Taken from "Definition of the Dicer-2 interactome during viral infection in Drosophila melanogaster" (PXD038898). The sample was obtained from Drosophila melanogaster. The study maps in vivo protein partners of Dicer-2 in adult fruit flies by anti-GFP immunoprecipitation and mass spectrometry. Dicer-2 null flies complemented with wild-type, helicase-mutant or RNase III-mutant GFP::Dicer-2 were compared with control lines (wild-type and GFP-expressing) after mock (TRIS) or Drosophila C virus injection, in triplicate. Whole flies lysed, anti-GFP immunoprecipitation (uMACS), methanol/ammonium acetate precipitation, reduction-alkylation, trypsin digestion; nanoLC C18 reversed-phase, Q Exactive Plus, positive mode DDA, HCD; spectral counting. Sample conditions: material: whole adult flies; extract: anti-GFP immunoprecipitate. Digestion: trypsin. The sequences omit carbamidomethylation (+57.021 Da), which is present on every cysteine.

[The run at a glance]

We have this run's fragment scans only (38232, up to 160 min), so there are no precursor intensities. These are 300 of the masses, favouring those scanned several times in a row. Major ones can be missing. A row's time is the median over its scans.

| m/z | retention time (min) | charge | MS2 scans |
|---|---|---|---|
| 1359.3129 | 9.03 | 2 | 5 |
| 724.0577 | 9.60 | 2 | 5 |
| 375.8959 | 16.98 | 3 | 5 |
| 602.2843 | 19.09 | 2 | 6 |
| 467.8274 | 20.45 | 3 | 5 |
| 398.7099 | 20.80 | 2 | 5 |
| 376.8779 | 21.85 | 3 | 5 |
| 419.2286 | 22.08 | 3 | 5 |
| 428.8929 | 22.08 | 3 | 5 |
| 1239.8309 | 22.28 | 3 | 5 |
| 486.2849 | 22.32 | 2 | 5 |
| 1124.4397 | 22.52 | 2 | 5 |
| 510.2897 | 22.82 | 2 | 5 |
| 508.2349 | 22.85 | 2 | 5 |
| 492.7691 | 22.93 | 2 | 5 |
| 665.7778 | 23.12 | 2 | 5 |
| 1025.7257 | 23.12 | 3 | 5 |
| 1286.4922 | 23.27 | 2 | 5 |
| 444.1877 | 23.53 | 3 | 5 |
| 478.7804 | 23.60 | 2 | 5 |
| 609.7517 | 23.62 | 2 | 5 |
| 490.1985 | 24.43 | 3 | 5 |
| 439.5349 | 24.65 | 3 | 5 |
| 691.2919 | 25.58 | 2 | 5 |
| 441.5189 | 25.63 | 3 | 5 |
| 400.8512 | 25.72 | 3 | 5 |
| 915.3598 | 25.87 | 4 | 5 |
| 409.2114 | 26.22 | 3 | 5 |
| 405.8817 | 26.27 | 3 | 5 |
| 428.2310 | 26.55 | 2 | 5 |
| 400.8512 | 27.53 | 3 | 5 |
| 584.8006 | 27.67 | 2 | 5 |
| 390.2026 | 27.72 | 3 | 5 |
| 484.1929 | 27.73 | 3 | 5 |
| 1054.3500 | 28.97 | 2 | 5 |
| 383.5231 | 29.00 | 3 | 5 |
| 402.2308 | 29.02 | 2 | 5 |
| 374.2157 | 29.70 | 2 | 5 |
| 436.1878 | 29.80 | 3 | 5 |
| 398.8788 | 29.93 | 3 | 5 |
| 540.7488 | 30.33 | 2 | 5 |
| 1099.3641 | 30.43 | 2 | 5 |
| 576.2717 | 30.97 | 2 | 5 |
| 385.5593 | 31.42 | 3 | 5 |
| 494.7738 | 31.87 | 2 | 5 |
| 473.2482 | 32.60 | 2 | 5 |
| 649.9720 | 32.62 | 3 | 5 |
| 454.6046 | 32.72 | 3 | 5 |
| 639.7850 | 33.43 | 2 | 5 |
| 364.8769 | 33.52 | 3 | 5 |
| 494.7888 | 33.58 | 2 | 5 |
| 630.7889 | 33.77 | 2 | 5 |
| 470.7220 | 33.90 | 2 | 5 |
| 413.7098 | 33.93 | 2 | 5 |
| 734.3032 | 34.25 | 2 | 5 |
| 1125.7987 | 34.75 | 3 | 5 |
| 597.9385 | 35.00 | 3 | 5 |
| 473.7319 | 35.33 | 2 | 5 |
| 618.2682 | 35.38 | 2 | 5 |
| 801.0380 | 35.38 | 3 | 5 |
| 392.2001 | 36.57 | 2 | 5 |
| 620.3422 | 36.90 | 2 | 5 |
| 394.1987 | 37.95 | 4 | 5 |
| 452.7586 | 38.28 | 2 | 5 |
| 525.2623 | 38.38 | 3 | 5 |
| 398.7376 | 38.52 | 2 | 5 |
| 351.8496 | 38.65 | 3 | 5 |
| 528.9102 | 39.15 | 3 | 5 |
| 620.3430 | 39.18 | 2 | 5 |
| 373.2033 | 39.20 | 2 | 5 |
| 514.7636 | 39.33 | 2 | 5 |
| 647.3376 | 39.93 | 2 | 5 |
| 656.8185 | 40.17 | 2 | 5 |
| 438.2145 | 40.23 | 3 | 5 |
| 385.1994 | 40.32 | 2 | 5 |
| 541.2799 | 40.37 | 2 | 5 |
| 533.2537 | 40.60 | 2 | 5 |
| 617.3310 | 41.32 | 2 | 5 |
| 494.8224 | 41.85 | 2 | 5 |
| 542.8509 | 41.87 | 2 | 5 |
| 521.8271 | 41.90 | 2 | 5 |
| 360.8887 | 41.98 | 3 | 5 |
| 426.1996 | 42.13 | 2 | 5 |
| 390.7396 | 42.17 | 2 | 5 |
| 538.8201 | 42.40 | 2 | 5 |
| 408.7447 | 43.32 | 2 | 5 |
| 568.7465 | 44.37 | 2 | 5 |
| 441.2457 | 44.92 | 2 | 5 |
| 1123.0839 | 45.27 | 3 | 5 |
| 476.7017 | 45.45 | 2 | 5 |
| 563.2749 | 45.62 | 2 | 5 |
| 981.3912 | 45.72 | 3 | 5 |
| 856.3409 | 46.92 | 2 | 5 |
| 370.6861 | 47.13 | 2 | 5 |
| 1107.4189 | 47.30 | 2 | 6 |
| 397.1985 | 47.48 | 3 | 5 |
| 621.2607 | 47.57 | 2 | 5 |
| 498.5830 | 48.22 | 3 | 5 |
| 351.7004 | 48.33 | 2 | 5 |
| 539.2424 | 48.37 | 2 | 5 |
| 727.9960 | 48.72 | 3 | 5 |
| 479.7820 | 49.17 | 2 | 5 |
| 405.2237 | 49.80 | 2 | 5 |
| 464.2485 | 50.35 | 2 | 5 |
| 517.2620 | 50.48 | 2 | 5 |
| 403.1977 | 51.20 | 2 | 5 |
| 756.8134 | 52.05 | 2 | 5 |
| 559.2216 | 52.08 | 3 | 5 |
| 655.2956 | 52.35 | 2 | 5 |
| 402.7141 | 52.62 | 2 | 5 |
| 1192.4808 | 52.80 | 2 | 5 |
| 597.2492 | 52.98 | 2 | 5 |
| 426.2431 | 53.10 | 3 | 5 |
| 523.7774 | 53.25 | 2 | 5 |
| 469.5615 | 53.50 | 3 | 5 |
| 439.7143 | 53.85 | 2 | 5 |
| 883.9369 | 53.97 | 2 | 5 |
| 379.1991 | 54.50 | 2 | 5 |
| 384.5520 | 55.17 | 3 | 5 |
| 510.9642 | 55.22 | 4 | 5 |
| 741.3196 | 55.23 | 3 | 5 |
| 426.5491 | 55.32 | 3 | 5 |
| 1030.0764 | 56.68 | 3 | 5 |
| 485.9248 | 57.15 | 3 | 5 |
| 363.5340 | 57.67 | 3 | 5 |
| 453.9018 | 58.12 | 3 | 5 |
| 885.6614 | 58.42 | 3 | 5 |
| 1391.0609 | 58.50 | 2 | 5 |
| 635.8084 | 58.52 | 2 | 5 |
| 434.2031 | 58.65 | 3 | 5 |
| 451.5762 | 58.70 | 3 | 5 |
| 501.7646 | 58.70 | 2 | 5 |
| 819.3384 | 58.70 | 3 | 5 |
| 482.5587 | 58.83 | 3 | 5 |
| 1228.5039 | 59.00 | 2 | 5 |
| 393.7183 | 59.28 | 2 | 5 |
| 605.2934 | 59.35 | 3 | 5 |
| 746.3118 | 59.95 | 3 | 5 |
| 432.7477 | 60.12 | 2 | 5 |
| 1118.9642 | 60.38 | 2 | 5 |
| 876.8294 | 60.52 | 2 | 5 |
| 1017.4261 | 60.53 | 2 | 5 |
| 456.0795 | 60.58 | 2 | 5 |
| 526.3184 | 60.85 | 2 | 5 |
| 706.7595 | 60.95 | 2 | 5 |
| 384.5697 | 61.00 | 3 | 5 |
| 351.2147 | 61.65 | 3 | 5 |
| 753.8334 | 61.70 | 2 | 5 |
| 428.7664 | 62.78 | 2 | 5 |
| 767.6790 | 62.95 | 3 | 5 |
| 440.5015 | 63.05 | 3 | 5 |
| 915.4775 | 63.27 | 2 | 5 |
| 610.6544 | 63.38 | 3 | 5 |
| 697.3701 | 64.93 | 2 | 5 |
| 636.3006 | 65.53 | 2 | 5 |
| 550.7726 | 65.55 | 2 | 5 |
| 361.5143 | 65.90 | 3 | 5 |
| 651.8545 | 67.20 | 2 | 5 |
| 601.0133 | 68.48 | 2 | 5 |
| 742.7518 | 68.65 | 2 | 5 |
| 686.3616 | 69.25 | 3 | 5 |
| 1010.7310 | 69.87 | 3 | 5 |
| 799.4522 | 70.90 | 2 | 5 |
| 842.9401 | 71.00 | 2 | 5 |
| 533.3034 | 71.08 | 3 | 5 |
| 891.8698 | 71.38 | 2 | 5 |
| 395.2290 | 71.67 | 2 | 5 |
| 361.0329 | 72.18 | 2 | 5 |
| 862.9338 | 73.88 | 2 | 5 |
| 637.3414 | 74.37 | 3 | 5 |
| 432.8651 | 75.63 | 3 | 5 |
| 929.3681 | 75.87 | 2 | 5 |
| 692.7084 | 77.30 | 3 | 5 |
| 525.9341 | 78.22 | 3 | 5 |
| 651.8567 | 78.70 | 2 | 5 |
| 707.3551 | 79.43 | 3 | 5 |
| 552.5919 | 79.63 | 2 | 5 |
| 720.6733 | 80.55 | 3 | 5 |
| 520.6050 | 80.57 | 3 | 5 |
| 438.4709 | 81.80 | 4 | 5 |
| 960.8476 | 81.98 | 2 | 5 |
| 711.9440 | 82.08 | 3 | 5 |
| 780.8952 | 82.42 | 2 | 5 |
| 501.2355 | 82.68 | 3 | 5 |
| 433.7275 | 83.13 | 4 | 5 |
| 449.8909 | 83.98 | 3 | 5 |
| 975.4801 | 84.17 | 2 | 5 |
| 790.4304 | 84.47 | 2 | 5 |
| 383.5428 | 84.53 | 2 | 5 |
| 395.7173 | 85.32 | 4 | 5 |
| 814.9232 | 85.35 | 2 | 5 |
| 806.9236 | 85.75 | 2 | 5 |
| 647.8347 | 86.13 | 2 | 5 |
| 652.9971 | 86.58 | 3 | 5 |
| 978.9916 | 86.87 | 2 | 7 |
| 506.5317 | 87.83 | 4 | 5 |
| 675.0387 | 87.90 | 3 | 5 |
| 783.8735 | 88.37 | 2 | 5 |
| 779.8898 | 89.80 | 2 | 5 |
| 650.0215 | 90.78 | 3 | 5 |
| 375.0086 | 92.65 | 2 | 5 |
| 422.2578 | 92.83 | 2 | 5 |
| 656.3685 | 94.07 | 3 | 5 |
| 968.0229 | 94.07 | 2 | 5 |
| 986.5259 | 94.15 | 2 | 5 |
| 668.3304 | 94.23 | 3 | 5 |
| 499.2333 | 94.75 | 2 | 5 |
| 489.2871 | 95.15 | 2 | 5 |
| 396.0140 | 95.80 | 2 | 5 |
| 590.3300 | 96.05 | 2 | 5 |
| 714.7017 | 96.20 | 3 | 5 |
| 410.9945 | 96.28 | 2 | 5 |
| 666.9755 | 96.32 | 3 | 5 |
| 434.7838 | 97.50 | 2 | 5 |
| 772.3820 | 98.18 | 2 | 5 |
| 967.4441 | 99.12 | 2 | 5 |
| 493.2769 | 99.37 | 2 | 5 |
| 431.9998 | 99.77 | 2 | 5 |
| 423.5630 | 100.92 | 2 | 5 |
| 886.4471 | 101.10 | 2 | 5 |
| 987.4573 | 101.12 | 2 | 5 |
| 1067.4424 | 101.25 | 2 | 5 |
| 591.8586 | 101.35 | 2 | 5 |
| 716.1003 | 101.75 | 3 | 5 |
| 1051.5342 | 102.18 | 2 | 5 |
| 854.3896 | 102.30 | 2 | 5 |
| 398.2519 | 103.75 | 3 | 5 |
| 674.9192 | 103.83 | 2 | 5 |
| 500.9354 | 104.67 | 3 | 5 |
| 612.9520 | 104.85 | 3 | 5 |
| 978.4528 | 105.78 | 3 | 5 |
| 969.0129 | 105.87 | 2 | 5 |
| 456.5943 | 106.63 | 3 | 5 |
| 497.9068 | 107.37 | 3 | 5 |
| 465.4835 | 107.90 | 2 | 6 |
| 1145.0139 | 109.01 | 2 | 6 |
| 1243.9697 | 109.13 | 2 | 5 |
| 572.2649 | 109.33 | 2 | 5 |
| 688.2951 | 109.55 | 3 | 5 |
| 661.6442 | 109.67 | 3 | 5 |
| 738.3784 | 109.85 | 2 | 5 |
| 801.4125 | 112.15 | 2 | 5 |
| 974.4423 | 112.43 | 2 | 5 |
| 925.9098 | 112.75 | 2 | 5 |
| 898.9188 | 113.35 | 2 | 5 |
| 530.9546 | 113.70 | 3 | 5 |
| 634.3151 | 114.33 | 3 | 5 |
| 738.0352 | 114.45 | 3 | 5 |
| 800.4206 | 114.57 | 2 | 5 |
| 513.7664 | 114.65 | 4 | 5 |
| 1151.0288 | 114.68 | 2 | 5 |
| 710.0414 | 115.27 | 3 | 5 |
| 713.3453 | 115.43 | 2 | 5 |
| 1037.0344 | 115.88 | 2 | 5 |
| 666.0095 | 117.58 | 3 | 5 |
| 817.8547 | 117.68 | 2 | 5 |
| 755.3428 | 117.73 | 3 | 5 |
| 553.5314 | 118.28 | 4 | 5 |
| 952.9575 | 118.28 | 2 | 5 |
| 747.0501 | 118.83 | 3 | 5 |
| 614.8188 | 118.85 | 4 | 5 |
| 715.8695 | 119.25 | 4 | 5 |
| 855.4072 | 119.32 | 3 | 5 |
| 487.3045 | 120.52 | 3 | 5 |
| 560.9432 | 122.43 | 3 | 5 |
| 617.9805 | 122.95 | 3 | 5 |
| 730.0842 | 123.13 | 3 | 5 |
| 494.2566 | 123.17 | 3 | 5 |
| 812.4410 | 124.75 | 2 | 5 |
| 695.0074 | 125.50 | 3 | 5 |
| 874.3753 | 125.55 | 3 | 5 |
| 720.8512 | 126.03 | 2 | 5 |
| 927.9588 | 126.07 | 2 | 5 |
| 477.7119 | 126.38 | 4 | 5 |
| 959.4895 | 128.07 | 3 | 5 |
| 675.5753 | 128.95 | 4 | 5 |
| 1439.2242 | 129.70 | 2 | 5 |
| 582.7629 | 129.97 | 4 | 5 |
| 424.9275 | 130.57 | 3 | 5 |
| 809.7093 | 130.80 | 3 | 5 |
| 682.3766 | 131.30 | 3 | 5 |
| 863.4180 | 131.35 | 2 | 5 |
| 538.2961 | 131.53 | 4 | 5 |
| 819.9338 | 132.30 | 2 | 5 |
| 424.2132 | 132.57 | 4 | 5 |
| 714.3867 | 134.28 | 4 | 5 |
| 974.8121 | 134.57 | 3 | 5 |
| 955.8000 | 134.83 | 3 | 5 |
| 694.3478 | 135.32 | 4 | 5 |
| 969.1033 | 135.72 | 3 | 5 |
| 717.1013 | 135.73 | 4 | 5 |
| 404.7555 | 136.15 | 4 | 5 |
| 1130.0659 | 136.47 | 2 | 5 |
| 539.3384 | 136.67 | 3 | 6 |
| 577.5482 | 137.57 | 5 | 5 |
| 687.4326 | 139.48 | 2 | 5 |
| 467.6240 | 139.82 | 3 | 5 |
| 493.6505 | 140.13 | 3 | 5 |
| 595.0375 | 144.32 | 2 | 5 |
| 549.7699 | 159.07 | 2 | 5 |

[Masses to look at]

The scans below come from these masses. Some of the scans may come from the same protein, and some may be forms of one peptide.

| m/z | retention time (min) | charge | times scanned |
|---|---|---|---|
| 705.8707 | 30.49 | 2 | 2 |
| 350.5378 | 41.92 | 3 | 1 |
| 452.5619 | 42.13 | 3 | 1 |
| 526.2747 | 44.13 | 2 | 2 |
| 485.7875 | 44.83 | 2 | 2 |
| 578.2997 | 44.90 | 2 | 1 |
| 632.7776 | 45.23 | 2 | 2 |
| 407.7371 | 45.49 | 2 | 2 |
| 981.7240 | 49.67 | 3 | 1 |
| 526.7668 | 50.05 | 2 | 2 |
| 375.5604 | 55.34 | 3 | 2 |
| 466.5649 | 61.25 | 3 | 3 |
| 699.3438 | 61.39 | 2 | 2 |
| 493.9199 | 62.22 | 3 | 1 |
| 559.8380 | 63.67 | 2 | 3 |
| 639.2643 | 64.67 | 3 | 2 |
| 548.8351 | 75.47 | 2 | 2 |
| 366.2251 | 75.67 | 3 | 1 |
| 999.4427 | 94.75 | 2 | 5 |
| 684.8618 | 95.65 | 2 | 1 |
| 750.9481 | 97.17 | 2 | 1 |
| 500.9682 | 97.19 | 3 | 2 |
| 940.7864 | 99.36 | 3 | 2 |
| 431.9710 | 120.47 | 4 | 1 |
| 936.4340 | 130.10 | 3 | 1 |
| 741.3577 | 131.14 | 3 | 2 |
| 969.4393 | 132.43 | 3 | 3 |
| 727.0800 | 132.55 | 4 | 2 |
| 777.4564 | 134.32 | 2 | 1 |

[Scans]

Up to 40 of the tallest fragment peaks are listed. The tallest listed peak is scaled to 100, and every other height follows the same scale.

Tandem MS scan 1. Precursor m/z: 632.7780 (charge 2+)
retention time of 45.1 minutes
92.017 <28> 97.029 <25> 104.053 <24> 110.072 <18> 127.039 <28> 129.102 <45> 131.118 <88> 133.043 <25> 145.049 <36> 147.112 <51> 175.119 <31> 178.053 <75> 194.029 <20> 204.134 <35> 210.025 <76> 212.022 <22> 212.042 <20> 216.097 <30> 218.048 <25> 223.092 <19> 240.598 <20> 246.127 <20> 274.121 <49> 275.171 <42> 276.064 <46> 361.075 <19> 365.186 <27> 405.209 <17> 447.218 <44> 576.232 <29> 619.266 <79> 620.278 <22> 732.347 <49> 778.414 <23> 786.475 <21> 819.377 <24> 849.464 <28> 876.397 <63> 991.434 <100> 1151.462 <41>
Possible sequences:
  ICDGSLGDGDAGK	near certain
Fragment annotation: y11 = 991.434; y7 = 619.266; y10 = 876.397; y1 = 147.112; b2 = 274.121; y8 = 732.347; internal CD = 276.064; y1-18 = 129.102; y5 = 447.218; y3 = 275.171; y12 = 1151.462; y2 = 204.134; y12^2+ = 576.232; Imm-C(cam) = 133.043; y9 = 819.377; a2 = 246.127

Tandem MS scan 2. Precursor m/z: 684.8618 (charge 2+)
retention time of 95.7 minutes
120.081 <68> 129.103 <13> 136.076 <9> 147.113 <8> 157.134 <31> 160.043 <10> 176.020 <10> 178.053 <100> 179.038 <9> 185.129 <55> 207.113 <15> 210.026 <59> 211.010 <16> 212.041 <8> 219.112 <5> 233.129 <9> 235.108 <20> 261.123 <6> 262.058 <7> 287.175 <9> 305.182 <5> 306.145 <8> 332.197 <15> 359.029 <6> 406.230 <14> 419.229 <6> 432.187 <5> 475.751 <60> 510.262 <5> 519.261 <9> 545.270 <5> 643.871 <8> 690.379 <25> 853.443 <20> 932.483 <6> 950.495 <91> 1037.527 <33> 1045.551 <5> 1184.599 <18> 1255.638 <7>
Possible sequences:
  IAFSPYGNITSAK	near certain
Fragment annotation: y9 = 950.495; Imm-F = 120.081; y9^2+ = 475.751; b2 = 185.129; y10 = 1037.527; a2 = 157.134; y7 = 690.379; internal FS = 235.108; y8 = 853.443; y11 = 1184.599; internal FS-28 = 207.113; b3 = 332.197; y4 = 406.230; y1-18 = 129.103; y3-18 = 287.175; Imm-Y = 136.076; internal PY-28 = 233.129; internal AFS = 306.145; y1 = 147.113; y12 = 1255.638; y9-18 = 932.483; b4 = 419.229; internal PY = 261.123; internal PYGNI = 545.270; y3 = 305.182; y10-18^2+ = 510.262; internal PYGN = 432.187; internal AF = 219.112

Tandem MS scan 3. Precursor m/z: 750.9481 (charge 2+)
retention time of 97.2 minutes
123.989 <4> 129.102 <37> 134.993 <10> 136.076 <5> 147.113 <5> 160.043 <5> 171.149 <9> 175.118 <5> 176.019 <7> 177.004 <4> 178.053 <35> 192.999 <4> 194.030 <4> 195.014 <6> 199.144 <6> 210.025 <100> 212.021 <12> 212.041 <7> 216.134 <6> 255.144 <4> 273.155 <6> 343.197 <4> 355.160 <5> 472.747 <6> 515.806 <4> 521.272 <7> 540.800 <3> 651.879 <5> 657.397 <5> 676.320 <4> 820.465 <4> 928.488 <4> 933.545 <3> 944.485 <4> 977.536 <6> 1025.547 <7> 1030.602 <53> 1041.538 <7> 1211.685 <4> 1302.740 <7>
Possible sequences:
  VVGSKPLYVALAQR	near certain
Fragment annotation: y9 = 1030.602; a2 = 171.149; y12 = 1302.740; internal GSK = 273.155; b2 = 199.144; Imm-Y = 136.076; y6 = 657.397; y12^2+ = 651.879; y1 = 175.118; internal GSK-18 = 255.144; y7 = 820.465; b4 = 343.197; y9^2+ = 515.806; y8 = 933.545

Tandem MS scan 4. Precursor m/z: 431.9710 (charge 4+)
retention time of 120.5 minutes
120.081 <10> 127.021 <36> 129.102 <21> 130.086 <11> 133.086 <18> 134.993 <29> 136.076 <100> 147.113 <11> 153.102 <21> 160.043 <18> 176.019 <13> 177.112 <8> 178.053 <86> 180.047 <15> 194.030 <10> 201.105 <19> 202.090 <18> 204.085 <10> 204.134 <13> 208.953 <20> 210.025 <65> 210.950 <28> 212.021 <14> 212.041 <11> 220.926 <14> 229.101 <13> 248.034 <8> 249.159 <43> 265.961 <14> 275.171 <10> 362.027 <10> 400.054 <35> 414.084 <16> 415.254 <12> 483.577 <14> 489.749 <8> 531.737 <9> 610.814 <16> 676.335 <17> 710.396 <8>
Possible sequences:
  LYPMIEHMHANLAGK	near certain
Fragment annotation: Imm-Y = 136.076; a2 = 249.159; y1-18 = 129.102; y12^2+ = 676.335; y11^2+ = 610.814; y13^3+ = 483.577; y2 = 204.134; y1 = 147.113; y1-17 = 130.086; y3 = 275.171; y9^2+ = 489.749; y7 = 710.396

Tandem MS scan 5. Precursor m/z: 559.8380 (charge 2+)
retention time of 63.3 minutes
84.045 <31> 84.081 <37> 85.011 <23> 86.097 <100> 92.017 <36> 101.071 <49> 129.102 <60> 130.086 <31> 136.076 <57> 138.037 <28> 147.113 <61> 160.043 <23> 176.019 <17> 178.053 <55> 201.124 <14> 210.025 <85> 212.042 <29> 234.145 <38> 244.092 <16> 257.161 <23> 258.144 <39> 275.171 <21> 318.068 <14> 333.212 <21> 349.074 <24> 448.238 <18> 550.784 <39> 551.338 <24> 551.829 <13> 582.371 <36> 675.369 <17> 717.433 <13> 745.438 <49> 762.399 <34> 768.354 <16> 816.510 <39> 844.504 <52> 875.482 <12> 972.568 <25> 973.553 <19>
Possible sequences:
  RLIQAYVQK	near certain
Fragment annotation: Imm-L/I = 86.097; y1 = 147.113; y1-18 = 129.102; Imm-Y = 136.076; b7 = 844.504; b6 = 745.438; Imm-Q = 101.071; y2-17 = 258.144; a7 = 816.510; Imm-K-17 = 84.081; b5 = 582.371; y1-17 = 130.086; Imm-Q-17 = 84.045; b8 = 972.568; y2-18 = 257.161; y2 = 275.171

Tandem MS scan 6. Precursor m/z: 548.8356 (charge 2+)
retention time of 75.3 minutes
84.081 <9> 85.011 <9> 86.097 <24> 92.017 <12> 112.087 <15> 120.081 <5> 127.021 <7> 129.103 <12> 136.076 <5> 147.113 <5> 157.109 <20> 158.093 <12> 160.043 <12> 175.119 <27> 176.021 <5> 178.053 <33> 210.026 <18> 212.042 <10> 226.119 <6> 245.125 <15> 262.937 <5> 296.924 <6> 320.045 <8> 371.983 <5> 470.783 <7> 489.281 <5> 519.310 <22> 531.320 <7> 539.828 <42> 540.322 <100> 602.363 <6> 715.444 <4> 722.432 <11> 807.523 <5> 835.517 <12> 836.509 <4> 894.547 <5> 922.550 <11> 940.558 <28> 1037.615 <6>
Possible sequences:
  RPQILGGLSR	near certain
Fragment annotation: precursor-17^2+ = 540.322; precursor-18^2+ = 539.828; y9 = 940.558; y1 = 175.119; Imm-L/I = 86.097; y1-18 = 157.109; Imm-R-17 = 112.087; y2-17 = 245.125; b8 = 835.517; y1-17 = 158.093; b7 = 722.432; b9 = 922.550; y9^2+ = 470.783; y6 = 602.363; internal PQ = 226.119; a8 = 807.523; y5 = 489.281; y7 = 715.444

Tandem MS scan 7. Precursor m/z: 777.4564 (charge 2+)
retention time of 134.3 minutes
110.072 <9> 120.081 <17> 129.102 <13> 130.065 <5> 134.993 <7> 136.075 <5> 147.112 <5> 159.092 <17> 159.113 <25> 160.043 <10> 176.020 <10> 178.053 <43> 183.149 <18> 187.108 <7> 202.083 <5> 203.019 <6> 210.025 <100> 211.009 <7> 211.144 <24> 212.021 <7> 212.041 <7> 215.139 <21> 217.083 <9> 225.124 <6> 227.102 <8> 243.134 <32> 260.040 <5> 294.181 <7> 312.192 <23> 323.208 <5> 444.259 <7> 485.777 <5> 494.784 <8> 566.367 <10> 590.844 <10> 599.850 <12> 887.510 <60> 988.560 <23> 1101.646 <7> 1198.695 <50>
Possible sequences:
  ELLPLTPVQLAGFR	very likely
Fragment annotation: y8 = 887.510; y11 = 1198.695; b2 = 243.134; y9 = 988.560; internal PLT = 312.192; a2 = 215.139; Imm-F = 120.081; y11^2+ = 599.850; y11-18^2+ = 590.844; y9^2+ = 494.784; y8^2+ = 444.259; y10 = 1101.646; internal PLT-18 = 294.181; b2-18 = 225.124; y9-18^2+ = 485.777

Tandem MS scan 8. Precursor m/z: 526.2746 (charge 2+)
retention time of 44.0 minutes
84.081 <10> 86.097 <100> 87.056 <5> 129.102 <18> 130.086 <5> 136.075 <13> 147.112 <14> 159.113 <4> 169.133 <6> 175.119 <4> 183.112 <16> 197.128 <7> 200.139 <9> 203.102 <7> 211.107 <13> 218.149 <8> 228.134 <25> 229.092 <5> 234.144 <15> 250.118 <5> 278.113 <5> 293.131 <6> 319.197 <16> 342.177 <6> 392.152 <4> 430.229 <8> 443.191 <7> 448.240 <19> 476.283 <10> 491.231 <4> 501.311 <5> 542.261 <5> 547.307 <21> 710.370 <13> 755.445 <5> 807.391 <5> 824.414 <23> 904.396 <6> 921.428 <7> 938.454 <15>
Possible sequences:
  LNNYVETAK	near certain
Fragment annotation: Imm-L/I = 86.097; b2 = 228.134; y7 = 824.414; y5 = 547.307; y4 = 448.240; y1-18 = 129.102; y3 = 319.197; y8 = 938.454; y1 = 147.112; b2-17 = 211.107; Imm-Y = 136.075; y6 = 710.370; Imm-K-17 = 84.081; a2 = 200.139; y2 = 218.149; y4-18 = 430.229; y8-17 = 921.428; b3 = 342.177; y7-17 = 807.391; internal NN = 229.092; internal NY = 278.113; y1-17 = 130.086; Imm-N = 87.056; internal NY-28 = 250.118; internal NNY = 392.152

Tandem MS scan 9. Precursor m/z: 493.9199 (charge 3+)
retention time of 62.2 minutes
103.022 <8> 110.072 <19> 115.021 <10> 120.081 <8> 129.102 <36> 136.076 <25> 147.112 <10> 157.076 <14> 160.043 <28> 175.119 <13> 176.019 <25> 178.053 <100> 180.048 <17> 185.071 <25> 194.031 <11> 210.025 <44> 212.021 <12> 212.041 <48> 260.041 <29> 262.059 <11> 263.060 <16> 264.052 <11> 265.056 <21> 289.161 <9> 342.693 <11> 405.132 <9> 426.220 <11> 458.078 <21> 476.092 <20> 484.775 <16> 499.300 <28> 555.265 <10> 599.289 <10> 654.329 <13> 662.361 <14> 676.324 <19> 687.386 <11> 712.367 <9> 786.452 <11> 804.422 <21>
Possible sequences:
  CGELQTKYPINR as its M+1 isotope	likely
Fragment annotation: y4 = 499.300; Imm-Y = 136.076; y5 = 662.361; y1 = 175.119; y2 = 289.161

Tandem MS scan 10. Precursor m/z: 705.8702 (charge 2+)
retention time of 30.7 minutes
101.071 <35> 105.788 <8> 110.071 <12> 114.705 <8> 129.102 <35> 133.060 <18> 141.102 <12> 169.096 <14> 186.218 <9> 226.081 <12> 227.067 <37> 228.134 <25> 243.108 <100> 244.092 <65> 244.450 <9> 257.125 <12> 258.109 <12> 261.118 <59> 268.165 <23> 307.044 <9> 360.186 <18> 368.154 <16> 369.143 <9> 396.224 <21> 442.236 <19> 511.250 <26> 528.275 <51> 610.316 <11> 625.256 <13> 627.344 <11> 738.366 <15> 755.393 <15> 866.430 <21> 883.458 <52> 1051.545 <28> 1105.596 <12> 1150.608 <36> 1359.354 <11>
Possible sequences:
  LKQEQQQPAVQN	near certain
Fragment annotation: y2-18 = 243.108; y2-17 = 244.092; y2 = 261.118; b7 = 883.458; y5 = 528.275; b10 = 1150.608; Imm-Q = 101.071; b9 = 1051.545; y5-17 = 511.250; internal VQ = 228.134; internal PAV = 268.165; internal QPAV = 396.224; b7-17 = 866.430; b7^2+ = 442.236; y3 = 360.186; y1 = 133.060; b6 = 755.393; b6-17 = 738.366; internal PA = 169.096; internal PA-28 = 141.102; internal QQ = 257.125; internal QE = 258.109; b5-17 = 610.316; b5 = 627.344

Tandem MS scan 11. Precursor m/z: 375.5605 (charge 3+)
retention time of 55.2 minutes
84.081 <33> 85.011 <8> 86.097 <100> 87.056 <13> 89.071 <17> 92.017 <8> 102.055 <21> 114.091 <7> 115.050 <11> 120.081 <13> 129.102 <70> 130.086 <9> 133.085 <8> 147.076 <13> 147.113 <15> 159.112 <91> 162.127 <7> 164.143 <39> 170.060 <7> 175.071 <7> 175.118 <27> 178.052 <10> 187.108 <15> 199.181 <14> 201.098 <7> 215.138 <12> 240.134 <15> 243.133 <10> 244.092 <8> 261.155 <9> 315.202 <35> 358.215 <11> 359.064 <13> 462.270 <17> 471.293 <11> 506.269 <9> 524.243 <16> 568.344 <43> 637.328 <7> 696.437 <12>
Possible sequences:
  SVIEKPPIGGK	near certain
Fragment annotation: Imm-L/I = 86.097; a2 = 159.112; y1-18 = 129.102; y6 = 568.344; Imm-K-17 = 84.081; Imm-E = 102.055; y1 = 147.113; b2 = 187.108; y7 = 696.437; y5 = 471.293; y3 = 261.155; y1-17 = 130.086

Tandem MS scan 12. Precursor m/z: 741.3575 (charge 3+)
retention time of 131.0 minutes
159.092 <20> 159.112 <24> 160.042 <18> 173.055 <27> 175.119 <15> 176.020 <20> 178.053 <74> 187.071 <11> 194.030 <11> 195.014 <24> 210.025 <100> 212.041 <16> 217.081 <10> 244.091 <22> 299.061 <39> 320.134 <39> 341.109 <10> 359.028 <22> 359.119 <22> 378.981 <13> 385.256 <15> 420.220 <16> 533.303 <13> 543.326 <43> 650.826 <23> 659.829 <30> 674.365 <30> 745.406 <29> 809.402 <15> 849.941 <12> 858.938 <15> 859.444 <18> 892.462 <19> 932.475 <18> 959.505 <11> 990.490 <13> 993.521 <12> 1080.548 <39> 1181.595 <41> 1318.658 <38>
Possible sequences:
  GDADFVDAIHTSTFAMGTPIR	near certain
Fragment annotation: y5 = 543.326; y11 = 1181.595; y10 = 1080.548; y12 = 1318.658; y12^2+ = 659.829; y6 = 674.365; y7 = 745.406; b2 = 173.055; y12-18^2+ = 650.826; b4 = 359.119; b3 = 244.091; y8 = 892.462; y16^2+ 13C = 859.444; y17^2+ = 932.475; y3 = 385.256; y15^2+ = 809.402; y1 = 175.119; y16^2+ = 858.938; y9 = 993.521; y16-18^2+ = 849.941; internal DA = 187.071; b4-18 = 341.109

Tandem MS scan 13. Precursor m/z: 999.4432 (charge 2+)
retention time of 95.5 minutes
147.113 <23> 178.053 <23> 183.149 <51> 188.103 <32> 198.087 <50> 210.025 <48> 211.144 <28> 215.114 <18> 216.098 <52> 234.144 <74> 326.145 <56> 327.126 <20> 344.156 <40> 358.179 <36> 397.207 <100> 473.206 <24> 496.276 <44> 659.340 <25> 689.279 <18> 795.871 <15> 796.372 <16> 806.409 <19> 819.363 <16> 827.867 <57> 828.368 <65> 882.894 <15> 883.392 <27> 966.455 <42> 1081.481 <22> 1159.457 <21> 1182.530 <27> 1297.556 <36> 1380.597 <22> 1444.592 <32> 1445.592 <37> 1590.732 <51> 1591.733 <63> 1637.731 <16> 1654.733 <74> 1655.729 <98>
Possible sequences: no reliable match

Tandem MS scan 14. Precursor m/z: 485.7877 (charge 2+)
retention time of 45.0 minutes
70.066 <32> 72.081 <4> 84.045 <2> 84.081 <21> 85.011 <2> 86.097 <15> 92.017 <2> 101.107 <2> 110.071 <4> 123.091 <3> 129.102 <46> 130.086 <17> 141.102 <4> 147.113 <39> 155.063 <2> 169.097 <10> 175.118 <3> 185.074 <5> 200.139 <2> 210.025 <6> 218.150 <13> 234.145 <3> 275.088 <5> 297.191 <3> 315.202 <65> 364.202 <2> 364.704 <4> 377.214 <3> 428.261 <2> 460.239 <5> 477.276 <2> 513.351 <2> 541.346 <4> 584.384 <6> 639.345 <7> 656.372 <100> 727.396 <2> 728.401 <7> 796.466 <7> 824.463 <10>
Possible sequences:
  RITGLDPAK	near certain
Fragment annotation: b6 = 656.372; y3 = 315.202; y1-18 = 129.102; y1 = 147.113; Imm-P = 70.066; Imm-K-17 = 84.081; y1-17 = 130.086; Imm-L/I = 86.097; y2 = 218.150; internal PA = 169.097; b8 = 824.463; a8 = 796.466; b6-17 = 639.345; b5 = 541.346; internal PA-28 = 141.102; b7^2+ = 377.214; y3-18 = 297.191; Imm-K = 101.107; y2-18 = 200.139; precursor-17^2+ = 477.276; a5 = 513.351; b4 = 428.261

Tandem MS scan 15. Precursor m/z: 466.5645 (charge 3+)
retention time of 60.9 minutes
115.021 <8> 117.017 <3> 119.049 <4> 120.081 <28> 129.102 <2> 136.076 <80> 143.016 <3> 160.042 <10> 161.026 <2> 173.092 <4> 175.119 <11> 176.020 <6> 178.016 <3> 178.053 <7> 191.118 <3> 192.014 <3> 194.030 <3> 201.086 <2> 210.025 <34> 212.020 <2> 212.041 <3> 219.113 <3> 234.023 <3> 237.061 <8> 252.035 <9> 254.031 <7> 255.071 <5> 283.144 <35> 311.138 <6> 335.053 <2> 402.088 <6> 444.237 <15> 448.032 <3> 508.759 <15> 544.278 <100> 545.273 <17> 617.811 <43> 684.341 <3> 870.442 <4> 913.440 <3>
Possible sequences:
  YFAESVRPGSER	near certain
Fragment annotation: y10^2+ = 544.278; Imm-Y = 136.076; y11^2+ = 617.811; a2 = 283.144; Imm-F = 120.081; y5 = 545.273; y8^2+ = 444.237; y9^2+ = 508.759; y1 = 175.119; b2 = 311.138; internal AE-28 = 173.092; y8-17 = 870.442; y6-17 = 684.341; internal FA-28 = 191.118; internal FA = 219.113; internal AE = 201.086

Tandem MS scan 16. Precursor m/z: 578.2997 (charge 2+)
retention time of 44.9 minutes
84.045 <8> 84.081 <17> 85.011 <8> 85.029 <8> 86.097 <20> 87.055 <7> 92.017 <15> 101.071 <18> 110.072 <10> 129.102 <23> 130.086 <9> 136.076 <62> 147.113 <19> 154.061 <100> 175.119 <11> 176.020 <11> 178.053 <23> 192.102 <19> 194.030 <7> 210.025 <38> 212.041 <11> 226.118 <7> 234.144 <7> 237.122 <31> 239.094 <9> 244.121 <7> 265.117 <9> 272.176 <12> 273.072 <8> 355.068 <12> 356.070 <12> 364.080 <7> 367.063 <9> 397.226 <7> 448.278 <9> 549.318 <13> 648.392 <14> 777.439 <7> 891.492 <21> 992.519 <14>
Possible sequences:
  YTNEVTTTVK	near certain
Fragment annotation: Imm-Y = 136.076; a2 = 237.122; y1-18 = 129.102; y8 = 891.492; y1 = 147.113; Imm-K-17 = 84.081; y9 = 992.519; y6 = 648.392; y5 = 549.318; b2 = 265.117; y1-17 = 130.086; y4 = 448.278; Imm-E-18 = 84.045; y7 = 777.439; Imm-N = 87.055

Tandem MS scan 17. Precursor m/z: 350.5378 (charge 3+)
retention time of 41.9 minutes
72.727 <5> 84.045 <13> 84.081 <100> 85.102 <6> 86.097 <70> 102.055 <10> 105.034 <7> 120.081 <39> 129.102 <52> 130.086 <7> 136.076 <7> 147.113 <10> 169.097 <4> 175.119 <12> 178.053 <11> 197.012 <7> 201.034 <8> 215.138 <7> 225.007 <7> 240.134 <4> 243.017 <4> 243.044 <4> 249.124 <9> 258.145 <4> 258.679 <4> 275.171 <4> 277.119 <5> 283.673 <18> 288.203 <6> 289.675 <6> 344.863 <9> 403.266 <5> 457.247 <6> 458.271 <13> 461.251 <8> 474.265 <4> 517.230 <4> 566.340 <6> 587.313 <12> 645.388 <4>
Possible sequences:
  KFEELKQK	near certain
Fragment annotation: Imm-K-17 = 84.081; Imm-L/I = 86.097; y1-18 = 129.102; Imm-F = 120.081; Imm-E-18 = 84.045; y1 = 147.113; Imm-E = 102.055; precursor-17^3+ = 344.863; y7^2+ = 461.251; y1-17 = 130.086; y3 = 403.266; y2-17 = 258.145; b4-17 = 517.230; y4^2+ = 258.679; y5 = 645.388; y2 = 275.171

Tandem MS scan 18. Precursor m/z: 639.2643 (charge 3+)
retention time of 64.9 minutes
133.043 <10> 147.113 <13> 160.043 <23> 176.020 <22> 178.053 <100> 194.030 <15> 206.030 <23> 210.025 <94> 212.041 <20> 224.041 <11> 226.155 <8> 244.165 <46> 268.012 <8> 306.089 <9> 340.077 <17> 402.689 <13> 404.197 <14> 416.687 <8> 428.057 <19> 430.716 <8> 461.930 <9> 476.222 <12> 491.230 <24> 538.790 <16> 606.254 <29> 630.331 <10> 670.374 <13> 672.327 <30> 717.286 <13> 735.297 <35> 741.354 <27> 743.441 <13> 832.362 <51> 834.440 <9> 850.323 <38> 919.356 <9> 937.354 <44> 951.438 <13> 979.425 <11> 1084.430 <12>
Possible sequences:
  TGLREDCFSDEDSCPK	near certain
Fragment annotation: b7 = 832.362; y2 = 244.165; y8 = 937.354; y7 = 850.323; y6 = 735.297; b6 = 672.327; y5 = 606.254; y4 = 491.230; y3 = 404.197; a8 = 951.438; y1 = 147.113; y6-18 = 717.286; y9 = 1084.430; b8 = 979.425; Imm-C(cam) = 133.043; y8-18 = 919.356; b7^2+ = 416.687; y2-18 = 226.155

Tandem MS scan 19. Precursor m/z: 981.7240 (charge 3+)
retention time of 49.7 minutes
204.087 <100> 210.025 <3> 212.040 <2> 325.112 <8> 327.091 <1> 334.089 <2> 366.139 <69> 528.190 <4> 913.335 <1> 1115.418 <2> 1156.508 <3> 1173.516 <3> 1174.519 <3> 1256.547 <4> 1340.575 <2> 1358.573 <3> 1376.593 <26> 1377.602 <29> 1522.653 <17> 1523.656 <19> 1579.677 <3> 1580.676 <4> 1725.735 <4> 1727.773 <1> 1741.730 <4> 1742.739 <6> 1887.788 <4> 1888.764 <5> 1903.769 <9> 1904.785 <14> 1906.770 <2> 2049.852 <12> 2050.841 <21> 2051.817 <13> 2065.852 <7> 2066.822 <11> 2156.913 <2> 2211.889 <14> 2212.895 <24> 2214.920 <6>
Possible sequences: no confident match

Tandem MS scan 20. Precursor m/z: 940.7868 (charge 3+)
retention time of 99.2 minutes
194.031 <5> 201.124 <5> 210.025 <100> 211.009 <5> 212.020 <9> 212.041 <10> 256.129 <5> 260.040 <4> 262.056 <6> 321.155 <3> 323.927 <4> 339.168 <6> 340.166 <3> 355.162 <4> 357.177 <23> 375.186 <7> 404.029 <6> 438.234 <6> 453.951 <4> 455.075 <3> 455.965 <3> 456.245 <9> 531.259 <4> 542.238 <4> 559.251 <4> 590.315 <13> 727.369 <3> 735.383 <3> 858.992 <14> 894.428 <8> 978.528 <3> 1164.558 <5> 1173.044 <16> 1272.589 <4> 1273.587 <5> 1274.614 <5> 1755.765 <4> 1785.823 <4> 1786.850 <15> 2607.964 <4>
Possible sequences: none found

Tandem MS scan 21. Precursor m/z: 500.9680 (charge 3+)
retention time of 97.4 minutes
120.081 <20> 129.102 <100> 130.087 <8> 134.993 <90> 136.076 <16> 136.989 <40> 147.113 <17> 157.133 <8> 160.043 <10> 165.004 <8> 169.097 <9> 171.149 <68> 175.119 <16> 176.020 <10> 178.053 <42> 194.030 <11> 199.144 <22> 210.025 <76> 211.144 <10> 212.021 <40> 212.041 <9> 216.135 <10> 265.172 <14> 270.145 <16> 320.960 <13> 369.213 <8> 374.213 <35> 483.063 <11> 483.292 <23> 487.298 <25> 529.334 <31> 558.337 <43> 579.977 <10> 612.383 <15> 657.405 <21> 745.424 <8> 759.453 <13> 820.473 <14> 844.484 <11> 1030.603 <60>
Same neutral mass as scan 3, in a different charge state and at about the same time. The peaks in common include scan 3's b2, y1, y6, y7 and y9.
Possible sequences:
  VVGSKPLYVALAQR	near certain
Fragment annotation: a2 = 171.149; y9 = 1030.603; y5 = 558.337; y3 = 374.213; y4 = 487.298; b2 = 199.144; y6 = 657.405; y1 = 175.119; Imm-Y = 136.076; y7 = 820.473; b8 = 844.484

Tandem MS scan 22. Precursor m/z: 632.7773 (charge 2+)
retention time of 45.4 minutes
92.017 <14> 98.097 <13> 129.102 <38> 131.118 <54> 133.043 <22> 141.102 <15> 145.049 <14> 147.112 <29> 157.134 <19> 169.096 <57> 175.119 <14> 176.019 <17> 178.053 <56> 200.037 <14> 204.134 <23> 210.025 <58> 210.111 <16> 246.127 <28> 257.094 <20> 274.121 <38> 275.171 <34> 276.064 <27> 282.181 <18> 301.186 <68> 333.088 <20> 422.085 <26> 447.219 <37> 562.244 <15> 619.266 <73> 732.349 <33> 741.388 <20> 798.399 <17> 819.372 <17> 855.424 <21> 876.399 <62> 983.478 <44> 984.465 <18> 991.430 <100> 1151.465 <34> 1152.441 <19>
Same precursor as scan 1 and at about the same time. The peaks in common include scan 1's y2, y3, y5, y7, y8, y10, y11 and y12.
Possible sequences:
  ICDGSLGDGDAGK	near certain
Fragment annotation: y11 = 991.430; y7 = 619.266; y10 = 876.399; b2 = 274.121; y1-18 = 129.102; y5 = 447.219; y3 = 275.171; y12 = 1151.465; y8 = 732.349; y1 = 147.112; a2 = 246.127; internal CD = 276.064; y2 = 204.134; Imm-C(cam) = 133.043; internal CDG = 333.088; y6 = 562.244

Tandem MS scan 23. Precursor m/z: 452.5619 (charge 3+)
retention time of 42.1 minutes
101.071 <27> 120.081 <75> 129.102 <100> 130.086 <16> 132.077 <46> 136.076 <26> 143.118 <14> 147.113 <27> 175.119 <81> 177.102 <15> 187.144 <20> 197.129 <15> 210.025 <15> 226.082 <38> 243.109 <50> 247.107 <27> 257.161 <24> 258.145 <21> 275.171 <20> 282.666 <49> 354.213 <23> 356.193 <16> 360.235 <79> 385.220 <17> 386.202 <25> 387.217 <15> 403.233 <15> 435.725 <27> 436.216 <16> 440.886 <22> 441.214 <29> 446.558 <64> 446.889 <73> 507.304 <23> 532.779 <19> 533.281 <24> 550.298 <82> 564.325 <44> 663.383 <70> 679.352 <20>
Possible sequences:
  QYKEQDGFGKR	near certain
Fragment annotation: y1 = 175.119; y3 = 360.235; Imm-F = 120.081; precursor-17^3+ = 446.889; precursor-18^3+ = 446.558; y5^2+ = 282.666; y5 = 564.325; a1 = 101.071; Imm-Y = 136.076; internal KEQ = 386.202; y9^2+ 13C = 533.281; y4 = 507.304; internal KE = 258.145; y6 = 679.352; y9^2+ = 532.779
Probable second peptide in the scan: NQLFQQK (2+, m/z 453.25): y1 = 147.113; b2 = 243.109; y2 = 275.171; b3 = 356.193; y3 = 403.233; y4 = 550.298; y5 = 663.383

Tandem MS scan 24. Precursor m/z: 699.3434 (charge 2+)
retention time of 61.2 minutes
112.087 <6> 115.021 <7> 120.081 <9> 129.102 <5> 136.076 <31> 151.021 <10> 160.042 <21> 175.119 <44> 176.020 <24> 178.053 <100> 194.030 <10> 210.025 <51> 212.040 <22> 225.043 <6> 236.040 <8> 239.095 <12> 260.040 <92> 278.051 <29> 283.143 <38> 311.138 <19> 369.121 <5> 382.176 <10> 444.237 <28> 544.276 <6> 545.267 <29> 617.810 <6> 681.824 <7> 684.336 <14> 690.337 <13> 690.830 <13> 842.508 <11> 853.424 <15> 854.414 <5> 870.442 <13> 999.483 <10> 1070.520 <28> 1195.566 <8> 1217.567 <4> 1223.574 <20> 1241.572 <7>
Same neutral mass as scan 15, in a different charge state and at about the same time. Shared peaks include scan 15's b2, y1, y5, y8^2+, y10^2+ and y11^2+.
Possible sequences:
  YFAESVRPGSER	near certain
Fragment annotation: y1 = 175.119; a2 = 283.143; Imm-Y = 136.076; y5 = 545.267; y10-17 = 1070.520; y8^2+ = 444.237; b11 = 1223.574; b2 = 311.138; b7 = 853.424; y6-17 = 684.336; y8-17 = 870.442; precursor-17^2+ = 690.830; precursor-18^2+ = 690.337; y9-17 = 999.483; b3 = 382.176; Imm-F = 120.081; a11 = 1195.566; y11^2+ = 617.810; Imm-R-17 = 112.087; y10^2+ = 544.276

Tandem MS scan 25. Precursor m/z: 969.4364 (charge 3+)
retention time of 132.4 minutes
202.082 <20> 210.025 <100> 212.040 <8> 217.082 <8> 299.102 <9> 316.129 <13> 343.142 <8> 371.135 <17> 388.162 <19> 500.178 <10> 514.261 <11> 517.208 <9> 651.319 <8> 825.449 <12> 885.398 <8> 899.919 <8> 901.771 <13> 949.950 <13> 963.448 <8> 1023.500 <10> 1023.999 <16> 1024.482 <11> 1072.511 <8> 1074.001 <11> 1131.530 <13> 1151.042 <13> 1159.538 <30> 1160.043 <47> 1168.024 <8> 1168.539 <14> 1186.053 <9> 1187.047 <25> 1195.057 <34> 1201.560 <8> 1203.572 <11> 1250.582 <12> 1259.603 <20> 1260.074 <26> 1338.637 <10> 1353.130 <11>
Possible sequences:
  SNWEAGN(+0.98)TFTCSVLHEGLHNHHTEK	likely
  SNWEAGNTFTCSVLHEGLHNHHTEK as its M+1 isotope	long shot
The extra dalton could be deamidation or an isotope peak.
Fragment annotation (best match): y20^2+ = 1160.043; y22^2+ = 1260.074; y21-17^2+ = 1187.047; b2 = 202.082; b3 = 388.162; b3-17 = 371.135; y17^2+ 13C = 1023.999; y19^2+ = 1131.530; y20-18^2+ = 1151.042; internal WE = 316.129; y16^2+ = 949.950; y4 = 514.261; y23^2+ = 1353.130; y18^2+ = 1074.001; b4-17 = 500.178; y17^2+ = 1023.500; y11 = 1338.637; b4 = 517.208; internal N(+0.98)T = 217.082; y5 = 651.319; y9 = 1072.511; precursor-18^3+ = 963.448; y7-17 = 885.398; y10 = 1201.560

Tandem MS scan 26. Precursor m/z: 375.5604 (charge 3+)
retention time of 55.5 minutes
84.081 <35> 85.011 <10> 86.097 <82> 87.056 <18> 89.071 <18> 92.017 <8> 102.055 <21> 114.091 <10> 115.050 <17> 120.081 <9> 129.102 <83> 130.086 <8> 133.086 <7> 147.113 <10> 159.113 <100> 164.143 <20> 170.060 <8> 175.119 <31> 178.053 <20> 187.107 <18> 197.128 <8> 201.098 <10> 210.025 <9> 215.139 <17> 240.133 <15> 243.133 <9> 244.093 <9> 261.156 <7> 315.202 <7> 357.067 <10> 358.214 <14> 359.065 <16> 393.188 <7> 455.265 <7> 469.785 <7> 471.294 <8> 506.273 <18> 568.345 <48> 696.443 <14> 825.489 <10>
Same precursor as scan 11 and at about the same time. Shared peaks include scan 11's b2, y1, y3, y5, y6 and y7.
Possible sequences:
  SVIEKPPIGGK	near certain
Fragment annotation: a2 = 159.113; y1-18 = 129.102; Imm-L/I = 86.097; y6 = 568.345; Imm-K-17 = 84.081; Imm-E = 102.055; b2 = 187.107; y7 = 696.443; y1 = 147.113; y8 = 825.489; y1-17 = 130.086; y5 = 471.294; y3 = 261.156; y9^2+ = 469.785

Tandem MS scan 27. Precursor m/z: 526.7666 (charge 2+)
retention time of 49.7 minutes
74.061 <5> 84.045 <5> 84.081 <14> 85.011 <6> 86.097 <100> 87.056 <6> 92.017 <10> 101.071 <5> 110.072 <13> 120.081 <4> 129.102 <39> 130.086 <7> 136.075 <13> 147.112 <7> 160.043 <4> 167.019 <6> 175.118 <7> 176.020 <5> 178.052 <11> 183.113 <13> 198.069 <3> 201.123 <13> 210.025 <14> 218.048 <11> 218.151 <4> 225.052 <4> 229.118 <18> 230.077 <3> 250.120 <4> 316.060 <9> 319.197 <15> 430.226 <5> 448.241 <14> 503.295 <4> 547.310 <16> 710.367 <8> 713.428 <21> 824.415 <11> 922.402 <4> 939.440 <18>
Against scan 8, the neutral mass is about 0.98 Da heavier. Shared peaks include scan 8's y1, y2, y3, y4, y5, y6 and y7. Moved by the same mass: that scan's b2 to 229.118, y8 to 939.440.
Possible sequences:
  LN(+0.98)NYVETAK	near certain
Fragment annotation: Imm-L/I = 86.097; y1-18 = 129.102; b2 = 229.118; y8 = 939.440; y5 = 547.310; y3 = 319.197; Imm-K-17 = 84.081; y4 = 448.241; a2 = 201.123; Imm-Y = 136.075; y7 = 824.415; y6 = 710.367; y1-17 = 130.086; y1 = 147.112; Imm-N = 87.056; Imm-T = 74.061; y4-18 = 430.226; Imm-E-18 = 84.045; y2 = 218.151; internal N(+0.98)N = 230.077

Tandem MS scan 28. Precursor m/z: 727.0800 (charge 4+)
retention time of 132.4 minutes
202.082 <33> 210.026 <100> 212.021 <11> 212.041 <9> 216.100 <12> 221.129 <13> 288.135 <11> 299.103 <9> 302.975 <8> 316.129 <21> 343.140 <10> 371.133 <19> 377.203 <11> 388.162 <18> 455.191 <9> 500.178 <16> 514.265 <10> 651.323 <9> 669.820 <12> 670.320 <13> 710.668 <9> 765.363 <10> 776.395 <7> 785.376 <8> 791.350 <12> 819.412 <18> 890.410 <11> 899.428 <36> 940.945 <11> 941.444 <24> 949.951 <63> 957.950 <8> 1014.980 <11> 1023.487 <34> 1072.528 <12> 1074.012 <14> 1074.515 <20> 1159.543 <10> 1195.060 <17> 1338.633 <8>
Possible sequences:
  SNWEAGNTFTCSVLHEGLHNHHTEK	near certain
Fragment annotation: y16^2+ = 949.951; y15^2+ = 899.428; y17^2+ = 1023.487; b2 = 202.082; y16-17^2+ = 941.444; internal WE = 316.129; y18^2+ 13C = 1074.515; b3-17 = 371.133; y14^2+ = 819.412; b3 = 388.162; y21^2+ = 1195.060; b4-17 = 500.178; y18^2+ = 1074.012; y11^2+ 13C = 670.320; internal NT = 216.100; y11^2+ = 669.820; y9 = 1072.528; y17-17^2+ = 1014.980; y3 = 377.203; internal WE-28 = 288.135; y16-18^2+ = 940.945; y4 = 514.265; y20^2+ = 1159.543; y6 = 765.363; y5 = 651.323; y11 = 1338.633

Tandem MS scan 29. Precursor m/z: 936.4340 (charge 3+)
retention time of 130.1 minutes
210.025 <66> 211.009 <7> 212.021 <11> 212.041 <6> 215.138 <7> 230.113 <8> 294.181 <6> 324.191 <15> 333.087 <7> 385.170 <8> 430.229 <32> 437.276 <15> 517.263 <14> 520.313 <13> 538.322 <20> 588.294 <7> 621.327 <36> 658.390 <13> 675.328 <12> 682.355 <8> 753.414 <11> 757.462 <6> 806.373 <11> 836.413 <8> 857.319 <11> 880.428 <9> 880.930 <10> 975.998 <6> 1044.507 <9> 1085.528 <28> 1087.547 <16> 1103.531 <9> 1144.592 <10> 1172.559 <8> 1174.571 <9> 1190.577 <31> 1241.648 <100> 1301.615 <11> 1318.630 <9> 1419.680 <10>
Possible sequences:
  CGDVDFYPNGPSTGVPGSENVIEAVAR	toss-up
Fragment annotation: y12 = 1241.648; y12^2+ = 621.327; y6 = 658.390; b7 = 857.319; y11 = 1144.592; b3 = 333.087; y7 = 757.462; y20^2+ = 975.998

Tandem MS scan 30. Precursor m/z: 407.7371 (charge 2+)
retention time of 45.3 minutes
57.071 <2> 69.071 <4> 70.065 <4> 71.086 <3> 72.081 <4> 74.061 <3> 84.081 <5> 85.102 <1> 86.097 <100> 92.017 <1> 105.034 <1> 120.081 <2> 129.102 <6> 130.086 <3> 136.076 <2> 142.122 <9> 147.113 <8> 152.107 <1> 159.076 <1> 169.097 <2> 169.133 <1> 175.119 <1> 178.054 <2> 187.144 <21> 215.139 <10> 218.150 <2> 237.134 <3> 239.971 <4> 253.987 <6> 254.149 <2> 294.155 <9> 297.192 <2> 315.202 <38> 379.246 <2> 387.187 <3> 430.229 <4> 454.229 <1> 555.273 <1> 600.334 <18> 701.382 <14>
Relative to scan 14, this peptide measures about 156.10 Da lighter. Recurring here: that scan's y1, y2 and y3.
Possible sequences:
  ITGLDPAK	near certain
Fragment annotation: Imm-L/I = 86.097; y3 = 315.202; a2 = 187.144; y6 = 600.334; y7 = 701.382; b2 = 215.139; y1 = 147.113; y1-18 = 129.102; Imm-K-17 = 84.081; Imm-P = 70.065; y4 = 430.229; Imm-T = 74.061; y1-17 = 130.086; internal TGLD = 387.187; internal PA = 169.097; y2 = 218.150; b3-18 = 254.149; y3-18 = 297.192; internal TG = 159.076

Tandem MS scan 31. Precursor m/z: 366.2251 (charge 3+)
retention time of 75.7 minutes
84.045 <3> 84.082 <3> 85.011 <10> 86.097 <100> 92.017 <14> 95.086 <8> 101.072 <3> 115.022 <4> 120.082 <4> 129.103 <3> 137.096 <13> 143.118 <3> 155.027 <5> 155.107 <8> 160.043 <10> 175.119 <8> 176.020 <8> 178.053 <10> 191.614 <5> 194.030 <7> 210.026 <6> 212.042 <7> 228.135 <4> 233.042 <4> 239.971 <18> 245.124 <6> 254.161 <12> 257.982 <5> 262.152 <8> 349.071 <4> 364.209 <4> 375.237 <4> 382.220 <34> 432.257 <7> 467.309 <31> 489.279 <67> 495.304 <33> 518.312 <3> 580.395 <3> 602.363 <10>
The same neutral mass as scan 6, at another charge and at about the same time. The peaks in common include scan 6's y1, y5 and y6.
Possible sequences:
  RPQILGGLSR	near certain
Fragment annotation: Imm-L/I = 86.097; y5 = 489.279; b3 = 382.220; b4 = 495.304; a4 = 467.309; b2 = 254.161; y6 = 602.363; y2 = 262.152; y1 = 175.119; y4 = 432.257; y2-17 = 245.124; b3^2+ = 191.614; y3 = 375.237; b3-18 = 364.209; internal LGG = 228.135; Imm-Q-17 = 84.045; Imm-Q = 101.072

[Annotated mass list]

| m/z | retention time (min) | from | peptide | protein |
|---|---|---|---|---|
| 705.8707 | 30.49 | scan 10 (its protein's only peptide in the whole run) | LKQEQQQPAVQN | Mpc2a (rests on one peptide) |
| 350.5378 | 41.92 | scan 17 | KFEELKQK | pAbp |
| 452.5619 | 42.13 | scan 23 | QYKEQDGFGKR | Yp3 |
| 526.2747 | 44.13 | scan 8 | LNNYVETAK | Yp3 |
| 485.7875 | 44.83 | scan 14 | RITGLDPAK | Yp3 |
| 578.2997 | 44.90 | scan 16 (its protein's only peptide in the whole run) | YTNEVTTTVK | Cyfip (rests on one peptide) |
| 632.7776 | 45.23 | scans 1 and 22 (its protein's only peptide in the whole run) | ICDGSLGDGDAGK | RecQ5-RB (rests on one peptide) |
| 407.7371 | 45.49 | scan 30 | ITGLDPAK | Yp3 |
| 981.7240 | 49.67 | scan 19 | unknown | - |
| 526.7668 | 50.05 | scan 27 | LN(+0.98)NYVETAK | Yp3 |
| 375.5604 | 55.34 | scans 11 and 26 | SVIEKPPIGGK | MED19 |
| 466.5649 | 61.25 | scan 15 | YFAESVRPGSER | Yp3 |
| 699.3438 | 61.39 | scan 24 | YFAESVRPGSER | Yp3 |
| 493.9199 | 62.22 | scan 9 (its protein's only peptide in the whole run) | CGELQTKYPINR as its M+1 isotope (uncertain) | Sordl, if the peptide is right (rests on one peptide) |
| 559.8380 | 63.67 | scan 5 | RLIQAYVQK | Yp3 |
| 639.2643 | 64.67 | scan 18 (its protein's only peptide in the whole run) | TGLREDCFSDEDSCPK | Sordl (rests on one peptide) |
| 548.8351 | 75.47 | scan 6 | RPQILGGLSR | Yp3 |
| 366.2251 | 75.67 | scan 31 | RPQILGGLSR | Yp3 |
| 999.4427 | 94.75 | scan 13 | unknown | - |
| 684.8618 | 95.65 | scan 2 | IAFSPYGNITSAK | pAbp |
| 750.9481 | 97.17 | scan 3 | VVGSKPLYVALAQR | pAbp |
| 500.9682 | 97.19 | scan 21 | VVGSKPLYVALAQR | pAbp |
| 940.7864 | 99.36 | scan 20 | unknown | - |
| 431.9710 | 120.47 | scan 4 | LYPMIEHMHANLAGK | pAbp |
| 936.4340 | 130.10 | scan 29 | CGDVDFYPNGPSTGVPGSENVIEAVAR (uncertain) | Yp3, if the peptide is right |
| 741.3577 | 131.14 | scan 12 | GDADFVDAIHTSTFAMGTPIR | Yp3 |
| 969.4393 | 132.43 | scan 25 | SNWEAGN(+0.98)TFTCSVLHEGLHNHHTEK (uncertain) | - |
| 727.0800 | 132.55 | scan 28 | SNWEAGNTFTCSVLHEGLHNHHTEK | - |
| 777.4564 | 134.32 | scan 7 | ELLPLTPVQLAGFR | MED19 |

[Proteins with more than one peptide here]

- Scans 2, 3, 4, 17 and 21: 4 peptides of Polyadenylate-binding protein (pAbp, P21187). These scans cover residues 272-279, 305-317, 351-364 and 576-590 of its 634 residues.
- Scans 5, 6, 8, 12, 14, 15, 23, 24, 27, 30 and 31: 8 peptides of Vitellogenin-3 (Yp3, P06607). These scans cover residues 105-113, 143-151, 268-276, 281-311, 342-353 and 365-375 of its 420 residues. Scan 29 may belong here too.
- Scans 7, 11 and 26: 2 peptides of Mediator of RNA polymerase II transcription subunit 19 (MED19, Q9VVL6). These scans cover residues 117-141 of its 337 residues.